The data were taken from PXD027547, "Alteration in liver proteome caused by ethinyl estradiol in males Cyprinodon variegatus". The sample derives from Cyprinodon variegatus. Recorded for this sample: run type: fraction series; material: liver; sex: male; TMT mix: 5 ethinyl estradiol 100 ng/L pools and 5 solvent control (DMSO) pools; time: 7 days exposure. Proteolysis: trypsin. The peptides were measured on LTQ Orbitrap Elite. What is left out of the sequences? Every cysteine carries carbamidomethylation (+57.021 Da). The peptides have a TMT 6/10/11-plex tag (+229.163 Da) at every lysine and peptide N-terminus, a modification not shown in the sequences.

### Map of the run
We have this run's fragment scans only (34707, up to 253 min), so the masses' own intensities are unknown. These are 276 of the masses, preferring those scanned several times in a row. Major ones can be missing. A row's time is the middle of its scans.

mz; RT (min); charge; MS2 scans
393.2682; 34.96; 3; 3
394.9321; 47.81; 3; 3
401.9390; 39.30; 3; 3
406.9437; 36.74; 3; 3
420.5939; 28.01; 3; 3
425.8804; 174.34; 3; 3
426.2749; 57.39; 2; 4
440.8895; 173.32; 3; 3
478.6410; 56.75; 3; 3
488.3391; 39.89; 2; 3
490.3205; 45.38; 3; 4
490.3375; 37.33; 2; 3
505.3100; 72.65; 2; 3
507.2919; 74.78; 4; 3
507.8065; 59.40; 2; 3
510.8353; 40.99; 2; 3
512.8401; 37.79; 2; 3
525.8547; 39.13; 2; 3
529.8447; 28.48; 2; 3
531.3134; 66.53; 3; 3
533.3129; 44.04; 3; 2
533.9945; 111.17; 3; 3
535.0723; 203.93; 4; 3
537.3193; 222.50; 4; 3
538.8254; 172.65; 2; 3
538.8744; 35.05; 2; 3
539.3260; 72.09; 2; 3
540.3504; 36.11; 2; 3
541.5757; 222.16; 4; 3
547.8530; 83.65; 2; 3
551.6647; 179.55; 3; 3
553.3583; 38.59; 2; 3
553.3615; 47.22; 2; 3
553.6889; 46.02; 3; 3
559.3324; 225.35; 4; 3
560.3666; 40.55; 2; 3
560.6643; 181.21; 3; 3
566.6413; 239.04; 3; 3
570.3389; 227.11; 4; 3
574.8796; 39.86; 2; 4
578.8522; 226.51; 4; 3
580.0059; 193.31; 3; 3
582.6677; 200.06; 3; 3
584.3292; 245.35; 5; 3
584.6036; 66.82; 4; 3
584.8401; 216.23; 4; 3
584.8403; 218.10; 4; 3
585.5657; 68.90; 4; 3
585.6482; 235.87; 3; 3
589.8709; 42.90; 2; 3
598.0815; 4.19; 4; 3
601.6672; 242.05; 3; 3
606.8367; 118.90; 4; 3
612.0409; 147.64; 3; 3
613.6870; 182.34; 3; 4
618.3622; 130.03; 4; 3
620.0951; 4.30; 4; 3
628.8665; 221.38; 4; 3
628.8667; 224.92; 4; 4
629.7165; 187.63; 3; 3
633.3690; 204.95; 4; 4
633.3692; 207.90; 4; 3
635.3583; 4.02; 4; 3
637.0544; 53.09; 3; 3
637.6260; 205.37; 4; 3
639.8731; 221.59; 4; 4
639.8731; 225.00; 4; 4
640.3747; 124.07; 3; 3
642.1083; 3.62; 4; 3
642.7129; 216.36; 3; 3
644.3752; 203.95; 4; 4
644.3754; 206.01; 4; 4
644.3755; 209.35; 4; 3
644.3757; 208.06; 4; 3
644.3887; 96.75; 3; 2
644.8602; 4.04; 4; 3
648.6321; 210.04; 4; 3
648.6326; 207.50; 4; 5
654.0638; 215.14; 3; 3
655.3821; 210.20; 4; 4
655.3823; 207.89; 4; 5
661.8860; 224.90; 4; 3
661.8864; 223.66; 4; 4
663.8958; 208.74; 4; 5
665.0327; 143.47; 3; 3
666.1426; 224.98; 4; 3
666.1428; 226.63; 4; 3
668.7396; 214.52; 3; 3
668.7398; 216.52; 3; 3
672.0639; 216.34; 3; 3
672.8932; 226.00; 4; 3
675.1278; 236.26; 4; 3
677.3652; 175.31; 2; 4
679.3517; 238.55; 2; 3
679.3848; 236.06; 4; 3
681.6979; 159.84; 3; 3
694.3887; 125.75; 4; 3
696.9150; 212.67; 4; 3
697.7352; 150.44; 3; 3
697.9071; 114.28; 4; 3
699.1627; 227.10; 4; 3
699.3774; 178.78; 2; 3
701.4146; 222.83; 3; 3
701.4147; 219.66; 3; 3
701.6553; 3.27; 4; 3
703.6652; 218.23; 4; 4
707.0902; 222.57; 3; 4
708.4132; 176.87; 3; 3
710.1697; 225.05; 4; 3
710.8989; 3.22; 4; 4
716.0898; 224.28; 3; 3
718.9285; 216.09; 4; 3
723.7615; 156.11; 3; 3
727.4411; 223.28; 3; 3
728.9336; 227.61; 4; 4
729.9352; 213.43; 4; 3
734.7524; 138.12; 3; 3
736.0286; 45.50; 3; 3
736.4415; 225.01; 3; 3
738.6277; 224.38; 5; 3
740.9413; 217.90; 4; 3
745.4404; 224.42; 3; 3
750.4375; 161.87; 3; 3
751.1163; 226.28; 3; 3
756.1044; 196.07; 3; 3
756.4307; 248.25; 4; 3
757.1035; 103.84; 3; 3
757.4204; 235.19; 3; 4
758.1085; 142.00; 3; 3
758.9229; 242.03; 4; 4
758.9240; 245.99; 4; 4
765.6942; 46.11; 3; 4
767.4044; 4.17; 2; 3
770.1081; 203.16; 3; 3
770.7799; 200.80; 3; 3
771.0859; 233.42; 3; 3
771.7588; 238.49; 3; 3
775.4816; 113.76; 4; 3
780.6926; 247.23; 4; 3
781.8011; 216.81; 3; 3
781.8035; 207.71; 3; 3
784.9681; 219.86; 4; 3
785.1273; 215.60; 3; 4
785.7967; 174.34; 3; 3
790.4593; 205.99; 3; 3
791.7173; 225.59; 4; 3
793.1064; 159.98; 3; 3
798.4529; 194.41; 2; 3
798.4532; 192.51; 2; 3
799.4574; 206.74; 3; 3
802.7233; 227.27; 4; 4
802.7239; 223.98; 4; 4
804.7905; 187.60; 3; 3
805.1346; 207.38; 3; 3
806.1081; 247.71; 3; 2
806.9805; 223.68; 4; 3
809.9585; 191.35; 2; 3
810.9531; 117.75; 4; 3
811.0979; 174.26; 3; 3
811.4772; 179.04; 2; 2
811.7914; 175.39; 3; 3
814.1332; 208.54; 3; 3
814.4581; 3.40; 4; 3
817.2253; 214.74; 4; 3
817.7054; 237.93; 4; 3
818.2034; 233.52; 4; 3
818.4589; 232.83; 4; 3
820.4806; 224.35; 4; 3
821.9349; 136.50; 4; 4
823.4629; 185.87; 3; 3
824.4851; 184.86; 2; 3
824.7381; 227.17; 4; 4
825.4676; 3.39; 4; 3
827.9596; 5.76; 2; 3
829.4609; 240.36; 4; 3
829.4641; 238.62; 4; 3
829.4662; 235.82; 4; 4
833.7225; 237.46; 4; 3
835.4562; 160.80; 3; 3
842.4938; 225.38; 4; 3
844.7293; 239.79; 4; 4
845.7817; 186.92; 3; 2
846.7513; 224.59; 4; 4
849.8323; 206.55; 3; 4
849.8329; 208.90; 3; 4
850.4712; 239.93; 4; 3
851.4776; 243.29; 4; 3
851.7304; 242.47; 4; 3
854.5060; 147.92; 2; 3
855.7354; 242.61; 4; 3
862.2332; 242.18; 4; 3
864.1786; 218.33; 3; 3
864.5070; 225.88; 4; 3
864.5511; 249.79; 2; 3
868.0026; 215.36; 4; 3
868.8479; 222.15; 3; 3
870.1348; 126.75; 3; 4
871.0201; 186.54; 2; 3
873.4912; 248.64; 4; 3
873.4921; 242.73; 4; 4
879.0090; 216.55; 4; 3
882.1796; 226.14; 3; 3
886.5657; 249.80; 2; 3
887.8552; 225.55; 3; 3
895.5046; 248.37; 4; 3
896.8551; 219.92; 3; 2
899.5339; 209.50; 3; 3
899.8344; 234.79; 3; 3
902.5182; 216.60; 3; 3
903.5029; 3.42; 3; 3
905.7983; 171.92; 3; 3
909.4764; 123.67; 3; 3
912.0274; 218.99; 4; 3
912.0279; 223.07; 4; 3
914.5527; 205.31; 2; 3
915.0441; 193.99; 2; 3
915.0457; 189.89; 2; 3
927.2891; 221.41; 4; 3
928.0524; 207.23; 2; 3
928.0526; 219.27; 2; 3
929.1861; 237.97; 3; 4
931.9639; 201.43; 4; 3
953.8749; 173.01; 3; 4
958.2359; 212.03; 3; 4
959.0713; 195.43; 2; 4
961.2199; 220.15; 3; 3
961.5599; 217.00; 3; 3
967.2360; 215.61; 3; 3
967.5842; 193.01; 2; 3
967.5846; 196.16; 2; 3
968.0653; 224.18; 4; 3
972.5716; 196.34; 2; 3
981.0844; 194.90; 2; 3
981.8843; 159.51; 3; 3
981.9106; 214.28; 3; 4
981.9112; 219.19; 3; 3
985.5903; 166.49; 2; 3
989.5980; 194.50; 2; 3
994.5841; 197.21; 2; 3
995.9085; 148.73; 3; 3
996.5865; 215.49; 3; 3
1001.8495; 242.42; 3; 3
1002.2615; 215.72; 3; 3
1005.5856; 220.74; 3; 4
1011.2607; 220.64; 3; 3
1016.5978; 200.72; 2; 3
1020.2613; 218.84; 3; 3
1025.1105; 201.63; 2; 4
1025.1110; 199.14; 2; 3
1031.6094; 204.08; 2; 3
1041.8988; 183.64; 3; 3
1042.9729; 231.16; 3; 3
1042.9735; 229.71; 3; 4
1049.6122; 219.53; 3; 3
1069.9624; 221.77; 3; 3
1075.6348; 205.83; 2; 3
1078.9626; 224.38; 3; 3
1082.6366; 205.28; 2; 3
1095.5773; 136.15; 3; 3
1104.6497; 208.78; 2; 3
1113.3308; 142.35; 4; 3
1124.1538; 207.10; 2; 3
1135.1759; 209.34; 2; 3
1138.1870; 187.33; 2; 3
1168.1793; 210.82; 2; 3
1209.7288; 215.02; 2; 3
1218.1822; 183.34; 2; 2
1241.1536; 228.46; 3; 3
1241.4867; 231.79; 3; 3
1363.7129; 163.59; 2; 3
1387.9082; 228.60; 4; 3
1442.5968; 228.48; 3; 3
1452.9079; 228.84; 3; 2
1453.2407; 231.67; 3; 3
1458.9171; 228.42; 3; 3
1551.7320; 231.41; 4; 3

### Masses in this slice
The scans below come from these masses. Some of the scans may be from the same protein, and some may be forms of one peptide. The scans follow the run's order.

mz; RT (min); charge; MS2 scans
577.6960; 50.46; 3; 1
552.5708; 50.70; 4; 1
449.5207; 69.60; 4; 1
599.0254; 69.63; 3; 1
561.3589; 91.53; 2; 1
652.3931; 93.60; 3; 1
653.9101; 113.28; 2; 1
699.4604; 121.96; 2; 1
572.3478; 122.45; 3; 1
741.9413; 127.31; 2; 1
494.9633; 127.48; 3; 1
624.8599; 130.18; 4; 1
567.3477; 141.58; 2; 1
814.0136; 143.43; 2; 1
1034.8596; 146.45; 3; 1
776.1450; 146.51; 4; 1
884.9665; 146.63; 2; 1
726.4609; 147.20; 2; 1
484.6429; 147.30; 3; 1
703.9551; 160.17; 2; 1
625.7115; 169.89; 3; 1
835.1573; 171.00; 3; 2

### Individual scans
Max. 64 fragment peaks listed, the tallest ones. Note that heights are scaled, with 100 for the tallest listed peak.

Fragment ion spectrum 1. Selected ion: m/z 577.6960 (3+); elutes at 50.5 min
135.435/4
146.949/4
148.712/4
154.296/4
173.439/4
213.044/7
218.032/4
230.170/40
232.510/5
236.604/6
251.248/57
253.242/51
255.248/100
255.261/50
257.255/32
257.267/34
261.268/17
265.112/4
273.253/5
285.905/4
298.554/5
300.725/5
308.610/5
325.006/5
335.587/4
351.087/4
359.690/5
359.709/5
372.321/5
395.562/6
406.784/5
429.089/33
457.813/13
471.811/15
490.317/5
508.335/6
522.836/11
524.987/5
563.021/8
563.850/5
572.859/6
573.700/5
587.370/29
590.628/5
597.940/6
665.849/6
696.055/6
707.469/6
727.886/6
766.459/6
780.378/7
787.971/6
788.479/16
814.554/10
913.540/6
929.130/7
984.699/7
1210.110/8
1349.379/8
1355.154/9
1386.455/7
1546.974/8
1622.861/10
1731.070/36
Top hit: VKQQTTPNK
Confidence: 0.50
Protein: Alanine--tRNA ligase (AARS, A0A3Q2FR60), if the peptide is right
Marked peaks: tag ion (230.170), b4²⁺ (471.811), y2 (490.317), b6-H2O²⁺ (563.850), b6²⁺ (572.859), y3 (587.370), b3 (814.554), precursor (1731.070)

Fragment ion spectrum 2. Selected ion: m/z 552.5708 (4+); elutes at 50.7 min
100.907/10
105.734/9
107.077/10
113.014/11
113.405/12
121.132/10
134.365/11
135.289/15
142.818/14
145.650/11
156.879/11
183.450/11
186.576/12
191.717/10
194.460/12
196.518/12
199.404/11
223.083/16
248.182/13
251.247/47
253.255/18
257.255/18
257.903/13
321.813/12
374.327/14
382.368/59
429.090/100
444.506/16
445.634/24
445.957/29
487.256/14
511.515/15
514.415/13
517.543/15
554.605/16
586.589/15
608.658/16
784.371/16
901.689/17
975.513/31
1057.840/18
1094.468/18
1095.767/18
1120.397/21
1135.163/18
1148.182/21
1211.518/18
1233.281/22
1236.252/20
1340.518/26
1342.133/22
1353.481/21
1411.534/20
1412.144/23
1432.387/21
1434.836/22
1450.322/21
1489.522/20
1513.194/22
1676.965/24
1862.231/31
Top hit: not identified

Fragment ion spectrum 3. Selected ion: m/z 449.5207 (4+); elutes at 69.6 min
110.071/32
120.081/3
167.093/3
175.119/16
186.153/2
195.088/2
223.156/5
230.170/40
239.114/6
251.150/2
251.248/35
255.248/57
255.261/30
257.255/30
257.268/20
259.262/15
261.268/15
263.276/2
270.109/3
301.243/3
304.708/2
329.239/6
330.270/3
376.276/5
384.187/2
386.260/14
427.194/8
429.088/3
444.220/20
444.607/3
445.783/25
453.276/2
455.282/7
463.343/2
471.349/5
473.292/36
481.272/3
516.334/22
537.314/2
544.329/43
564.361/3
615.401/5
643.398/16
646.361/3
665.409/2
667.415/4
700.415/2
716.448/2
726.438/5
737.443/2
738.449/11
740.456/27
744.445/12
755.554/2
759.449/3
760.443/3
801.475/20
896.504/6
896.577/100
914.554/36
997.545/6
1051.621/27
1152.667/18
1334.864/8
Top hit: VGSAVTHLKPGDR
Confidence: 0.99
Protein: Sorbitol dehydrogenase (A0A3Q2EBA6)
Marked peaks: H immonium (110.071), y1 (175.119), tag ion (230.170), internal PGD (270.109), a1 (301.243), b1 (329.239), b2 (386.260), y4-NH3 (427.194), y4 (444.220), b3-H2O (455.282), b3 (473.292), a4 (516.334), b4 (544.329), a5 (615.401), b5 (643.398), b9-H2O²⁺ (667.415), a6 (716.448), b6-H2O (726.438), b6 (744.445), y5 (801.475), y6 (914.554), y7 (1051.621), y8 (1152.667)

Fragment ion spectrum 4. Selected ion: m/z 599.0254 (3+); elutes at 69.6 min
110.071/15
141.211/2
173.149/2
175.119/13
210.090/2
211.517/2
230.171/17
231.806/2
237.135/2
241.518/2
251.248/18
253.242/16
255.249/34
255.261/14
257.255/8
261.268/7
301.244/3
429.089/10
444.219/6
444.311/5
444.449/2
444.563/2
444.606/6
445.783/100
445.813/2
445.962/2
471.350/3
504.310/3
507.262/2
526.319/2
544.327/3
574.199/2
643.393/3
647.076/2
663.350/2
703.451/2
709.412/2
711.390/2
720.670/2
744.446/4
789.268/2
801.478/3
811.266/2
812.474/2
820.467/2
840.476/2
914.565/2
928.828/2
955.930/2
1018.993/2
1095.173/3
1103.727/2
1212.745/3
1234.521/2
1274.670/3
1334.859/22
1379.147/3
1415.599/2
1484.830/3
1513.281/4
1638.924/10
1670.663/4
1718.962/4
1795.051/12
The same neutral mass as scan 3, in a different charge state and at about the same time. Shared peaks include scan 3's b4, b5, b6, y1, y4, y5 and y6.
Top hit: VGSAVTHLKPGDR
Confidence: 0.90
Protein: Sorbitol dehydrogenase (A0A3Q2EBA6)
Marked peaks: H immonium (110.071), y1 (175.119), tag ion (230.171), a1 (301.244), y4 (444.219), y7²⁺ (526.319), b4 (544.327), b5 (643.393), b6 (744.446), y5 (801.478), y6 (914.565), precursor (1795.051)

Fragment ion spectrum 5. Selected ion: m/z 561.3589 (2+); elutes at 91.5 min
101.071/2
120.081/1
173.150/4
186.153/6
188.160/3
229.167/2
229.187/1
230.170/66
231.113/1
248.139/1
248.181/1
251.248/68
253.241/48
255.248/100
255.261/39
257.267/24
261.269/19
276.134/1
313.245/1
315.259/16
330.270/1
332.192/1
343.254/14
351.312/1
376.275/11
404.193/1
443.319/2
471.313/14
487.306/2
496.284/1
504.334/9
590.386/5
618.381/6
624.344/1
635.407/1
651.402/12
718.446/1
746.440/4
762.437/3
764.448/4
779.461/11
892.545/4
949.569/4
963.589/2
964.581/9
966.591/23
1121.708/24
Top hit: unknown

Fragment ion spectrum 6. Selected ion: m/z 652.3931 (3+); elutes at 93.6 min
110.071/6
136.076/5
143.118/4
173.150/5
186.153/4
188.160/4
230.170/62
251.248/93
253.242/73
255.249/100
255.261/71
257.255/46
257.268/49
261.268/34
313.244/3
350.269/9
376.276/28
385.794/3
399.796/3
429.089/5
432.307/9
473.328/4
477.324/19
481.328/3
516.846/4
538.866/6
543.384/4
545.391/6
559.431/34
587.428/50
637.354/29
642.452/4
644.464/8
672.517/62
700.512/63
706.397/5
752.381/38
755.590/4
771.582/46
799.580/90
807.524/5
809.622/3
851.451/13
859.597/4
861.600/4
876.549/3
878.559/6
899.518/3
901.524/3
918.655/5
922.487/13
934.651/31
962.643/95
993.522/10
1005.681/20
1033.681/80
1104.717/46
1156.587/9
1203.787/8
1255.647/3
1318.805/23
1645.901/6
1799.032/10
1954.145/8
Top hit: KIVYAAVDCTK
Confidence: 0.99
Protein: Protein disulfide isomerase family A, member 5 (A0A3Q2GQW5)
Marked peaks: Y immonium (136.076), tag ion (230.170), y1 (376.276), y2 (477.324), a1 (559.431), b1 (587.428), y3 (637.354), a2 (672.517), b2 (700.512), y4 (752.381), a3 (771.582), b3 (799.580), y5 (851.451), y6 (922.487), a4 (934.651), b4 (962.643), y7 (993.522), a5 (1005.681), b5 (1033.681), b6 (1104.717), y8 (1156.587), b7 (1203.787), y9 (1255.647), b8 (1318.805)

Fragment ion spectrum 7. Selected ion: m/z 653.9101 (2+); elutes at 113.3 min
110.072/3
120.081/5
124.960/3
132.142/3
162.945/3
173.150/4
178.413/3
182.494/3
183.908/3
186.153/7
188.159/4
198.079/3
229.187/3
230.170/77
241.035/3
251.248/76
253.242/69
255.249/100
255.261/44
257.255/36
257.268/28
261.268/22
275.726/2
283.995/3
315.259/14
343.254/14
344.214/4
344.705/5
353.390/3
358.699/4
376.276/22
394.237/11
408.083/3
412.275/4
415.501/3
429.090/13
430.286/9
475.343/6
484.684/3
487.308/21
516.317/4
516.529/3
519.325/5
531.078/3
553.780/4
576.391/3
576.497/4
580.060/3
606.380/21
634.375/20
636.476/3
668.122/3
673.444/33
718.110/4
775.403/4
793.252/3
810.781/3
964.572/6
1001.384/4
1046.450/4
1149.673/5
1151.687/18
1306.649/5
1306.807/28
Top hit: ISGFPTVK
Confidence: 0.99
Protein: Protein disulfide isomerase family A, member 5 (A0A3Q2GQW5)
Marked peaks: F immonium (120.081), tag ion (230.170), a1 (315.259), b1 (343.254), y1 (376.276), b2-H2O (412.275), b2 (430.286), y2 (475.343), b3 (487.308), y3 (576.391), a4 (606.380), b4 (634.375), y4 (673.444), y7 (964.572), precursor (1306.807)

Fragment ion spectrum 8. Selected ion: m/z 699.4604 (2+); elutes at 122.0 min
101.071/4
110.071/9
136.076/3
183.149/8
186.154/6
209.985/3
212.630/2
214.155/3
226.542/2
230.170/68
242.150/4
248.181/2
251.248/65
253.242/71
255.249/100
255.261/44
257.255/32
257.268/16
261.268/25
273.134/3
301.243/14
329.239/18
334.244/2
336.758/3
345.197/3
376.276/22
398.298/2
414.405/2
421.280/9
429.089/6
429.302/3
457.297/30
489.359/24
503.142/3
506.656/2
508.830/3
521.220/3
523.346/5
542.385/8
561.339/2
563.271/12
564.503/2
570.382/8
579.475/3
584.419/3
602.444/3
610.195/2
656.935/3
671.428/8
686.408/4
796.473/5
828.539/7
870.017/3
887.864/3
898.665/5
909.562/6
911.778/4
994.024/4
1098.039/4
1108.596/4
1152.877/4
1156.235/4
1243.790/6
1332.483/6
Top hit: VQLEPIIK
Confidence: 0.95
Protein: Apolipoprotein A-Ib (A0A3Q2D4Y7)
Marked peaks: Q immonium (101.071), tag ion (230.170), a1 (301.243), b1 (329.239), y1 (376.276), a2 (429.302), b2 (457.297), y2 (489.359), a3 (542.385), b3 (570.382), y3 (602.444), b5 (796.473), y5 (828.539), b6 (909.562)

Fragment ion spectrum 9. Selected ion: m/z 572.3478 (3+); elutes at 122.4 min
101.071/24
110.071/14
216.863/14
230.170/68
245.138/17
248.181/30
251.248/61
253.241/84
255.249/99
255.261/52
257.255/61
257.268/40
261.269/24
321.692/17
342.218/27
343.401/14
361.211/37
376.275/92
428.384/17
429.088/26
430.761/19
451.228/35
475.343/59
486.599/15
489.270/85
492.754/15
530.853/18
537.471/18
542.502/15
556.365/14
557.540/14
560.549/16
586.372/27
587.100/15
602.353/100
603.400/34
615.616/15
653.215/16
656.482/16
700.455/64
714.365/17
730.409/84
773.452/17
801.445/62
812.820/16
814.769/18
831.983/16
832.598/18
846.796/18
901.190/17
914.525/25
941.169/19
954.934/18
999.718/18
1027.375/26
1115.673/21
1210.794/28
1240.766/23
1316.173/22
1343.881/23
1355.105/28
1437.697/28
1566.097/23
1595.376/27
Top hit: MQLQALTPQVK
Confidence: 0.99
Protein: E3 UFM1-protein ligase 1 (A0A3Q2CWR1)
Marked peaks: Q immonium (101.071), tag ion (230.170), y4-NH3²⁺ (342.218), b1 (361.211), y1 (376.275), y2 (475.343), b2 (489.270), y3-NH3 (586.372), b3 (602.353), y3 (603.400), y4 (700.455), b4 (730.409), a5 (773.452), b5 (801.445), b6 (914.525)

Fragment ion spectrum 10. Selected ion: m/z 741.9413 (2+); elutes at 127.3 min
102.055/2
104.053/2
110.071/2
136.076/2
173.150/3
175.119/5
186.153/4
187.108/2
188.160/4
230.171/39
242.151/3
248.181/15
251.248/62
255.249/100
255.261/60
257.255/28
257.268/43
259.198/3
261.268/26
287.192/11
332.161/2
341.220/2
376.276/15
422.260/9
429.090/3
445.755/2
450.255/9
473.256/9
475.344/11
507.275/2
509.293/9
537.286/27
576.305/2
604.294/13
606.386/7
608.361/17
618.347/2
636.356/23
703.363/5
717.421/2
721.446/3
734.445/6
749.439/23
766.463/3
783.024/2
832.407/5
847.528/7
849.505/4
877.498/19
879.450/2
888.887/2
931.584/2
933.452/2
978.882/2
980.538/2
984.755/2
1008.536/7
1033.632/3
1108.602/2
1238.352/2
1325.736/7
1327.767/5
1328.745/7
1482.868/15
Top hit: GYSVLQMVK
Confidence: 0.99
Protein: UDP-glucose 4-epimerase (A0A3Q2FNY4)
Marked peaks: M immonium (104.053), Y immonium (136.076), tag ion (230.171), a1 (259.198), b1 (287.192), internal VLQ (341.220), y1 (376.276), a2 (422.260), b2 (450.255), y2 (475.344), a3 (509.293), b3 (537.286), y3 (606.386), a4 (608.361), b4-H2O (618.347), b4 (636.356), y4-NH3 (717.421), a5 (721.446), y4 (734.445), b5 (749.439), y5 (847.528), a6 (849.505), b6 (877.498), a7 (980.538), b7 (1008.536), y7 (1033.632), precursor (1482.868)

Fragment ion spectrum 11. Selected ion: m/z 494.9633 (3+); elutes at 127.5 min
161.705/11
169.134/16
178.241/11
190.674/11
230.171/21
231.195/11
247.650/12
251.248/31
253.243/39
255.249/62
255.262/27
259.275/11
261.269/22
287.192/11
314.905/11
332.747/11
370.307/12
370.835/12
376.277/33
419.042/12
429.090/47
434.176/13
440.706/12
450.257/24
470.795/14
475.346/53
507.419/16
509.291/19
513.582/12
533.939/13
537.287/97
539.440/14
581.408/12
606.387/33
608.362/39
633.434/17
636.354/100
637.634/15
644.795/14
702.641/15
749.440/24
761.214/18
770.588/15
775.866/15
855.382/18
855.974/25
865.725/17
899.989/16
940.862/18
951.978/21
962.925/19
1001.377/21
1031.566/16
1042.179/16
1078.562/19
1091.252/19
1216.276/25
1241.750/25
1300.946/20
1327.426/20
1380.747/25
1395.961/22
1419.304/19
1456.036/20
The same neutral mass as scan 10, at another charge and at about the same time. Shared peaks include that scan's b1, b2, b3, b4, b5, y1, y2 and y3.
Top hit: GYSVLQMVK
Confidence: 0.99
Protein: UDP-glucose 4-epimerase (A0A3Q2FNY4)
Marked peaks: tag ion (230.171), b1 (287.192), y1 (376.277), b2 (450.257), y2 (475.346), a3 (509.291), b3 (537.287), y3 (606.387), a4 (608.362), b4 (636.354), b5 (749.440)

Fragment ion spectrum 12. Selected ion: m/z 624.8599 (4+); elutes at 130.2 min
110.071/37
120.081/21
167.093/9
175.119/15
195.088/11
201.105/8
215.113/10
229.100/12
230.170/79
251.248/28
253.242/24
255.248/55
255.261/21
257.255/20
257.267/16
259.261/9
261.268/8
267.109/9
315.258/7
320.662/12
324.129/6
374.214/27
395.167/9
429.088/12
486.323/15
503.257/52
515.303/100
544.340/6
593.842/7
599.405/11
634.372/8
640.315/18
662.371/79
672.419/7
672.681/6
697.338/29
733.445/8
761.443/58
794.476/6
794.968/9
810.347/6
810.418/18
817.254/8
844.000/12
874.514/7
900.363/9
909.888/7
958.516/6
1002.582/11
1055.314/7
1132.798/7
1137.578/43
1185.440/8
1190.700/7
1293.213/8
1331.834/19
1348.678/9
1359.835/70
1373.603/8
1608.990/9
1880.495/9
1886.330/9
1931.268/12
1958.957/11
Top hit: IGDFVLQKPMVLGHEAAGR
Confidence: 0.99
Protein: Sorbitol dehydrogenase (A0A3Q2EBA6)
Marked peaks: H immonium (110.071), F immonium (120.081), internal GH-CO (167.093), y1 (175.119), internal GH (195.088), internal PM-CO (201.105), y2-NH3 (215.113), internal PM (229.100), tag ion (230.170), internal HE (267.109), a1 (315.258), y6²⁺ (320.662), internal GHE (324.129), y4 (374.214), internal GHEA (395.167), internal QK (486.323), y5 (503.257), b3 (515.303), internal LQK (599.405), a4 (634.372), y6 (640.315), b4 (662.371), y7 (697.338), a5 (733.445), b5 (761.443), b10²⁺ (794.476), y8 (810.418), b11²⁺ (844.000), b6 (874.514), b7 (1002.582), y11 (1137.578), b8 (1359.835)

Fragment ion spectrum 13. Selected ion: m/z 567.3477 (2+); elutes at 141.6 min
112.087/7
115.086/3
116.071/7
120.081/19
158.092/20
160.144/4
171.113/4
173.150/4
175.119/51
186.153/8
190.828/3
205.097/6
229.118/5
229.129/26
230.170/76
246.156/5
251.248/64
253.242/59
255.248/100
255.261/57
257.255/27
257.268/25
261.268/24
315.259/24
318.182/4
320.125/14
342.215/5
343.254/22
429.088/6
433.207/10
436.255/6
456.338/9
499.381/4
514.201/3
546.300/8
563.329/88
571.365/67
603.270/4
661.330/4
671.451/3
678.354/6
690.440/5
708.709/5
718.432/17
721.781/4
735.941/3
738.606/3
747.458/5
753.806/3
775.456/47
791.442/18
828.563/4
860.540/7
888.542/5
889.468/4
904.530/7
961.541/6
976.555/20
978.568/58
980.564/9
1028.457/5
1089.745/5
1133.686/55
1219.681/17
Top hit: ILDFGLAR
Confidence: 0.85
Not ruled out: IIDFGLAR - 0.05; LIDFGLAR - 0.05
Protein: mitogen-activated protein kinase (A0A3Q2DWT8)
Marked peaks, assuming the first: R-NH3 immonium (112.087), F immonium (120.081), y1-NH3 (158.092), y1 (175.119), y2-NH3 (229.129), tag ion (230.170), y2 (246.156), a1 (315.259), internal FGL (318.182), internal DFG (320.125), y3-NH3 (342.215), b1 (343.254), internal LDFG (433.207), b2 (456.338), y5-NH3 (546.300), y5 (563.329), b3 (571.365), y6-NH3 (661.330), y6 (678.354), a4 (690.440), b4 (718.432), a5 (747.458), b5 (775.456), y7 (791.442), a6 (860.540), b6 (888.542), precursor (1133.686)

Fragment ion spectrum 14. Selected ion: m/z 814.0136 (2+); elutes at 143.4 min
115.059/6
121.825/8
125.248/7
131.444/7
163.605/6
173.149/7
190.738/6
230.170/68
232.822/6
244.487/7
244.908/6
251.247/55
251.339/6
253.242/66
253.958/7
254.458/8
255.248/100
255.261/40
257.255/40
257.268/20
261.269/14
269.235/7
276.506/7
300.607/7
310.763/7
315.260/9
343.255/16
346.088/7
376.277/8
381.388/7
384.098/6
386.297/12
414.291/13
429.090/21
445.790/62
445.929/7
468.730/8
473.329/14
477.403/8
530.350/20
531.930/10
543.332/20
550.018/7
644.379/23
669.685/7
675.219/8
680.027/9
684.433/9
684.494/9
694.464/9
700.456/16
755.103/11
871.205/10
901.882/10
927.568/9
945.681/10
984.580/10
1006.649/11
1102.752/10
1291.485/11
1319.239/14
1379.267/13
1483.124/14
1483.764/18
Top hit: LAETLGIGLGPK
Confidence: 0.99
Protein: FAD-dependent oxidoreductase domain-containing protein 1 (A0A3Q2CY26)
Marked peaks: tag ion (230.170), a1 (315.260), b1 (343.255), y1 (376.277), a2 (386.297), b2 (414.291), y2 (473.329), y3 (530.350), b3 (543.332), b4 (644.379), y5 (700.456), b7 (927.568), b8 (984.580)

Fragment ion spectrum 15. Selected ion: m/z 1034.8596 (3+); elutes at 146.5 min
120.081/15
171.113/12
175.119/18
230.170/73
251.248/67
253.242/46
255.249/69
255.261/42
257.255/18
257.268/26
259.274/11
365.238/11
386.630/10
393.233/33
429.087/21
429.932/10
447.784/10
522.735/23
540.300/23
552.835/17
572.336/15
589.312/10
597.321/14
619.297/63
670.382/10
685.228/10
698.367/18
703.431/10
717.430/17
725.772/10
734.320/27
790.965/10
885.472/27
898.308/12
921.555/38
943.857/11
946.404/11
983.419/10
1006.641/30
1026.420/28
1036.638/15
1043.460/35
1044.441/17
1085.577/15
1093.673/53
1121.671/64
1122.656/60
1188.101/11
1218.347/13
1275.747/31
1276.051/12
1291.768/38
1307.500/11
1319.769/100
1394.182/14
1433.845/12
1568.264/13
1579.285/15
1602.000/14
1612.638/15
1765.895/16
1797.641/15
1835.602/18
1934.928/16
Top hit: GKYNLSPTIFFCATPPDDGNLCR via the M+1 peak
Confidence: 0.90
Protein: Sorbitol dehydrogenase (A0A3Q2EBA6)
Marked peaks: F immonium (120.081), y1 (175.119), tag ion (230.170), y5 (619.297), y6 (734.320), b4 (921.555), y8 (946.404), y9-NH3 (1026.420), y9 (1043.460), a6 (1093.673), b6 (1121.671), a8 (1291.768), b8 (1319.769)

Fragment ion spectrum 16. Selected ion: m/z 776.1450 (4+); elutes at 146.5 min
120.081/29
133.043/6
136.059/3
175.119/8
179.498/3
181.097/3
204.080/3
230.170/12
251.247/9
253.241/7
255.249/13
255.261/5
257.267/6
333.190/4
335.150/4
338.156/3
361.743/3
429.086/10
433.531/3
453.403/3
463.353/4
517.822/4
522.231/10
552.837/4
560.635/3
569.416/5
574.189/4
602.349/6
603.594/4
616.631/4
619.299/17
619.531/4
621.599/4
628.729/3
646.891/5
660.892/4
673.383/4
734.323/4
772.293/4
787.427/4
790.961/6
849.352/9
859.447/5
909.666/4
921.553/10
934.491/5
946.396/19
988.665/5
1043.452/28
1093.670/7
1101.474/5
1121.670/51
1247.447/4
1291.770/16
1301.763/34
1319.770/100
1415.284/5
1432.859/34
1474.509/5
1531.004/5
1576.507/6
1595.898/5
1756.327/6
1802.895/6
Top hit: GKYNLSPTIFFCATPPDDGNLCR
Confidence: 0.99
Protein: Sorbitol dehydrogenase (A0A3Q2EBA6)
Marked peaks: F immonium (120.081), C(cam) immonium (133.043), y1 (175.119), tag ion (230.170), y2 (335.150), b5²⁺ (517.822), y9²⁺ (522.231), y5 (619.299), y6 (734.323), y7 (849.352), b4 (921.553), y8 (946.396), y9 (1043.452), a6 (1093.670), b6 (1121.670), a8 (1291.770), b8-H2O (1301.763), b8 (1319.770), b9 (1432.859)

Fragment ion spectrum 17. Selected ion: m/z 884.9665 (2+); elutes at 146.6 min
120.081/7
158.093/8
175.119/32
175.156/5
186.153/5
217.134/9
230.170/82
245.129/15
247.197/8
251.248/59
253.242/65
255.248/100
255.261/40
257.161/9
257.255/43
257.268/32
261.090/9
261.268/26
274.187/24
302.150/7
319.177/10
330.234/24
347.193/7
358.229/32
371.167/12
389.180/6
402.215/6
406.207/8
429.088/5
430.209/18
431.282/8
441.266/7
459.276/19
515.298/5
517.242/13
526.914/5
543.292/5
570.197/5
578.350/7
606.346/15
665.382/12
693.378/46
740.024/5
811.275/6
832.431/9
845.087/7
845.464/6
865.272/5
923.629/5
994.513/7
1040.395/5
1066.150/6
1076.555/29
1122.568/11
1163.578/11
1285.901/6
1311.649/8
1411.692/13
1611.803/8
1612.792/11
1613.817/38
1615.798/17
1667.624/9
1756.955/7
Top hit: QTFSPFGQIMEVR
Confidence: 0.99
Protein: TIA1 cytotoxic granule-associated RNA binding protein-like 1 (A0A3Q2FJ44)
Marked peaks: F immonium (120.081), y1-NH3 (158.093), y1 (175.119), tag ion (230.170), y2-NH3 (257.161), y2 (274.187), internal PFG (302.150), a1 (330.234), b1 (358.229), internal SPFG (389.180), internal PFGQ (430.209), a2 (431.282), b2-H2O (441.266), b2 (459.276), y4-NH3 (517.242), internal PFGQI (543.292), a3 (578.350), b3 (606.346), a4 (665.382), b4 (693.378), y7 (832.431), b7 (994.513), y9 (1076.555), b8 (1122.568), y10 (1163.578), y12 (1411.692)

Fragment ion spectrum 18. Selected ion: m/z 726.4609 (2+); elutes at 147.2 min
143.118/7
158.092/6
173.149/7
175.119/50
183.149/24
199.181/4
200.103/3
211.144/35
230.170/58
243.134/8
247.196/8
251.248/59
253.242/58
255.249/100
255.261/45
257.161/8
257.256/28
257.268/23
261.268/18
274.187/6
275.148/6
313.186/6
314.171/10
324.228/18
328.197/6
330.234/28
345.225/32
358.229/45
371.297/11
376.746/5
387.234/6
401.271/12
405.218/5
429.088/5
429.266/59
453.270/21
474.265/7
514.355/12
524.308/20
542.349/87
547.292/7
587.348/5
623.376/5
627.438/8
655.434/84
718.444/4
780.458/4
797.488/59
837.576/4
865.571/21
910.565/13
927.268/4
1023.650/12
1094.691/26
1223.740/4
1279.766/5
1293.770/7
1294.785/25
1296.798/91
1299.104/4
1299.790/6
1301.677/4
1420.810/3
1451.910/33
Top hit: QALIPIIEAVR
Confidence: 0.99
Protein: Apolipoprotein A-Ib (A0A3Q2D4Y7)
Marked peaks: y1-NH3 (158.092), y1 (175.119), internal IP-CO (183.149), internal IP (211.144), tag ion (230.170), internal IE (243.134), y2-NH3 (257.161), y2 (274.187), internal IEA (314.171), internal LIP (324.228), y3-NH3 (328.197), a1 (330.234), y3 (345.225), b1 (358.229), a2 (401.271), b2 (429.266), internal PIIE (453.270), y4 (474.265), a3 (514.355), internal PIIEA (524.308), b3 (542.349), y5 (587.348), internal PIIEAV (623.376), a4 (627.438), b4 (655.434), y7-NH3 (780.458), y7 (797.488), a6 (837.576), b6 (865.571), y8 (910.565), y9 (1023.650), y10 (1094.691), precursor (1451.910)

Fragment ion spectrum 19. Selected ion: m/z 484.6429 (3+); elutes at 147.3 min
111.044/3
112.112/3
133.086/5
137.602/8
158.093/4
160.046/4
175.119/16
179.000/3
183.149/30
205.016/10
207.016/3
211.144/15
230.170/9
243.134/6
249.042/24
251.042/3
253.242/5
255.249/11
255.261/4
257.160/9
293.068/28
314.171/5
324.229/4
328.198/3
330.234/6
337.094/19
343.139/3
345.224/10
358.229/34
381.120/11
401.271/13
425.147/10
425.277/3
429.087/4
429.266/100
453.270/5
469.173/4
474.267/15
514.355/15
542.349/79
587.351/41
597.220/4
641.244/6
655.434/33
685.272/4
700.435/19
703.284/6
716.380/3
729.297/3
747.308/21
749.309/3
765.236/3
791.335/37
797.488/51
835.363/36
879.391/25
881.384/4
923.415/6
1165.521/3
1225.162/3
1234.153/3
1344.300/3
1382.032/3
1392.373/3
The same neutral mass as scan 18, in a different charge state and at about the same time. Shared peaks include that scan's b2, b3, b4, y1, y3, y4, y5 and y7.
Top hit: QALIPIIEAVR
Confidence: 0.99
Protein: Apolipoprotein A-Ib (A0A3Q2D4Y7)
Marked peaks: y1-NH3 (158.093), y1 (175.119), internal IP-CO (183.149), internal IP (211.144), tag ion (230.170), internal IE (243.134), y2-NH3 (257.160), internal IEA (314.171), internal LIP (324.229), y3-NH3 (328.198), a1 (330.234), y3 (345.224), b1 (358.229), a2 (401.271), b2 (429.266), internal PIIE (453.270), y4 (474.267), a3 (514.355), b3 (542.349), y5 (587.351), b4 (655.434), y6 (700.435), y7 (797.488)

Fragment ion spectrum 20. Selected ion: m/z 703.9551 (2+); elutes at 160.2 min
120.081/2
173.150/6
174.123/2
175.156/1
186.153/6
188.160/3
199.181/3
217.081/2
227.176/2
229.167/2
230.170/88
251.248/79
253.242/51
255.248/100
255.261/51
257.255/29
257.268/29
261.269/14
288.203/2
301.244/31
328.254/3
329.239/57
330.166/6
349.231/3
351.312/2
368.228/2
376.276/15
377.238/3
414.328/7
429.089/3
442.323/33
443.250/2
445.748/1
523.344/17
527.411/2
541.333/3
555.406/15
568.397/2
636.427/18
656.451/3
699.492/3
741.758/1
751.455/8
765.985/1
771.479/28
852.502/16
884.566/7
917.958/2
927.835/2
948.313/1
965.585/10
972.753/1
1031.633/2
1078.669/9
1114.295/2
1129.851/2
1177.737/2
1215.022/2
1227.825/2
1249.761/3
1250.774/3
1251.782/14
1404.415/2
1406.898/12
Top hit: VIITDLFK
Confidence: 0.99
Protein: Sorbitol dehydrogenase (A0A3Q2EBA6)
Marked peaks: F immonium (120.081), tag ion (230.170), a1 (301.244), b1 (329.239), internal ITD (330.166), y1 (376.276), a2 (414.328), b2 (442.323), internal IITD (443.250), y2 (523.344), a3 (527.411), b3 (555.406), y3 (636.427), b4 (656.451), y4 (751.455), b5 (771.479), y5 (852.502), b6 (884.566), y6 (965.585), b7 (1031.633), y7 (1078.669), precursor (1406.898)

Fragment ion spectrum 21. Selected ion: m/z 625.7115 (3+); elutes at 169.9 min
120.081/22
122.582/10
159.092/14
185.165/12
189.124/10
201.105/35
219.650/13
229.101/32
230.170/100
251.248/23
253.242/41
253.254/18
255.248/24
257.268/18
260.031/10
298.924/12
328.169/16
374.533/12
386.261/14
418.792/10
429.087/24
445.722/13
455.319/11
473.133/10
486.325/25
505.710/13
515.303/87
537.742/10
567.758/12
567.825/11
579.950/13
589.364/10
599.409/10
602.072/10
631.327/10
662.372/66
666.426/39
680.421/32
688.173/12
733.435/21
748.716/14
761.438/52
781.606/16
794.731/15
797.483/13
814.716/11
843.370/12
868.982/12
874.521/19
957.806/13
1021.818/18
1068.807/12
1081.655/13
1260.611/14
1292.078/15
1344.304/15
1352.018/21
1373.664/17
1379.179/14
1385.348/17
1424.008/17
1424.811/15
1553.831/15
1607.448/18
Compared with scan 12, the neutral mass is about 621.30 Da lighter. Shared peaks include that scan's b3, b4, b5 and b6. Moved by the same mass: scan 12's y8 to 189.124 (y2 here).
Top hit: IGDFVLQKPMVLG
Confidence: 0.99
Protein: Sorbitol dehydrogenase (A0A3Q2EBA6)
Marked peaks: F immonium (120.081), y2 (189.124), tag ion (230.170), internal PMV (328.169), b3 (515.303), internal LQK (599.409), b4 (662.372), b8²⁺ (680.421), b5 (761.438), b6 (874.521)

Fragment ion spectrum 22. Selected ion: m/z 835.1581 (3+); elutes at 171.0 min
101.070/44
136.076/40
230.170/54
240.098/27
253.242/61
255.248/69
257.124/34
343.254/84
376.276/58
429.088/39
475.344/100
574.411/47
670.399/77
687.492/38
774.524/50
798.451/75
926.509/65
Top hit: IPTEQQQLLSAYQSLVVK
Confidence: 0.99
Protein: E3 UFM1-protein ligase 1 (A0A3Q2CWR1)
Marked peaks: Q immonium (101.070), Y immonium (136.076), tag ion (230.170), internal QQ (257.124), b1 (343.254), y1 (376.276), y2 (475.344), y3 (574.411), b4 (670.399), y4 (687.492), y5 (774.524), b5 (798.451), b6 (926.509)

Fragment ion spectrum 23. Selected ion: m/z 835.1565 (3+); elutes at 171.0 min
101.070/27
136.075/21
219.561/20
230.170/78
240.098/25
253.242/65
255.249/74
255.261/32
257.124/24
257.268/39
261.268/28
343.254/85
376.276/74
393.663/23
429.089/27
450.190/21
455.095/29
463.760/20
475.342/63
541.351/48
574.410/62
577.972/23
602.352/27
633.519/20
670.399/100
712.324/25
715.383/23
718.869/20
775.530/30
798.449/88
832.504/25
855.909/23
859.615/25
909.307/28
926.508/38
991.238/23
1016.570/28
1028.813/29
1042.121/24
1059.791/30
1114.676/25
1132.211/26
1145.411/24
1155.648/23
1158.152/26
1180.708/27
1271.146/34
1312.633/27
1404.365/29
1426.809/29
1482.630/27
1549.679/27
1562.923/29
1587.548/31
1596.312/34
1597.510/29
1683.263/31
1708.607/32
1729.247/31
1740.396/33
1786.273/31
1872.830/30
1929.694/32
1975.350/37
The same precursor as scan 22 and at about the same time. Shared peaks include scan 22's b1, b4, b5, b6, y1, y2 and y3.
Top hit: IPTEQQQLLSAYQSLVVK
Confidence: 0.90
Protein: E3 UFM1-protein ligase 1 (A0A3Q2CWR1)
Marked peaks: Q immonium (101.070), Y immonium (136.075), tag ion (230.170), b1 (343.254), y1 (376.276), y2 (475.342), b3 (541.351), y3 (574.410), b4 (670.399), internal PTEQQQ (712.324), b5 (798.449), b6 (926.508)

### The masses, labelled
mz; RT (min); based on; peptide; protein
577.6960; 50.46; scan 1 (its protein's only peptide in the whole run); VKQQTTPNK (only a guess); AARS, if the peptide is right (rests on one peptide)
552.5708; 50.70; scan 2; unknown; -
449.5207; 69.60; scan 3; VGSAVTHLKPGDR; Sorbitol dehydrogenase (A0A3Q2EBA6)
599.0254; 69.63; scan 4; VGSAVTHLKPGDR; Sorbitol dehydrogenase (A0A3Q2EBA6)
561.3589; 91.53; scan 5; unknown; -
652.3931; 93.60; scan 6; KIVYAAVDCTK; Protein disulfide isomerase family A, member 5 (A0A3Q2GQW5)
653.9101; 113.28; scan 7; ISGFPTVK; Protein disulfide isomerase family A, member 5 (A0A3Q2GQW5)
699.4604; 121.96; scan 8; VQLEPIIK; Apolipoprotein A-Ib (A0A3Q2D4Y7)
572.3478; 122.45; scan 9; MQLQALTPQVK; E3 UFM1-protein ligase 1 (A0A3Q2CWR1)
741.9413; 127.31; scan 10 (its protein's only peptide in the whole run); GYSVLQMVK; UDP-glucose 4-epimerase (A0A3Q2FNY4) (rests on one peptide)
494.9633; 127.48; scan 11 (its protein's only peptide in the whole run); GYSVLQMVK; UDP-glucose 4-epimerase (A0A3Q2FNY4) (rests on one peptide)
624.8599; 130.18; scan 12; IGDFVLQKPMVLGHEAAGR; Sorbitol dehydrogenase (A0A3Q2EBA6)
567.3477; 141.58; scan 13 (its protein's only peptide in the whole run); ILDFGLAR; mitogen-activated protein kinase (A0A3Q2DWT8) (rests on one peptide)
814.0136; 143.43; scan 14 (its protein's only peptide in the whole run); LAETLGIGLGPK; FAD-dependent oxidoreductase domain-containing protein 1 (A0A3Q2CY26) (rests on one peptide)
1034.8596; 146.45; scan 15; GKYNLSPTIFFCATPPDDGNLCR via the M+1 peak; Sorbitol dehydrogenase (A0A3Q2EBA6)
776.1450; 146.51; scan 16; GKYNLSPTIFFCATPPDDGNLCR; Sorbitol dehydrogenase (A0A3Q2EBA6)
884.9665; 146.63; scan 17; QTFSPFGQIMEVR; TIA1 cytotoxic granule-associated RNA binding protein-like 1 (A0A3Q2FJ44)
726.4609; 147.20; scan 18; QALIPIIEAVR; Apolipoprotein A-Ib (A0A3Q2D4Y7)
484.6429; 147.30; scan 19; QALIPIIEAVR; Apolipoprotein A-Ib (A0A3Q2D4Y7)
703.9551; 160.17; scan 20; VIITDLFK; Sorbitol dehydrogenase (A0A3Q2EBA6)
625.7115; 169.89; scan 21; IGDFVLQKPMVLG; Sorbitol dehydrogenase (A0A3Q2EBA6)
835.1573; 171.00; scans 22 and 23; IPTEQQQLLSAYQSLVVK; E3 UFM1-protein ligase 1 (A0A3Q2CWR1)

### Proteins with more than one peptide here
- Scans 3, 4, 12, 15, 16, 20 and 21: 5 peptides of Sorbitol dehydrogenase (A0A3Q2EBA6). These scans cover residues 53-71, 75-87, 105-127 and 196-203 of its 354 residues.
- Scans 6 and 7: 2 peptides of Protein disulfide isomerase family A, member 5 (A0A3Q2GQW5). These scans cover residues 192-199 and 292-302 of its 363 residues.
- Scans 8, 18 and 19: 2 peptides of Apolipoprotein A-Ib (A0A3Q2D4Y7). These scans cover residues 137-144 and 181-191 of its 263 residues.
- Scans 9, 22 and 23: 2 peptides of E3 UFM1-protein ligase 1 (A0A3Q2CWR1). These scans cover residues 664-681 and 712-722 of its 736 residues.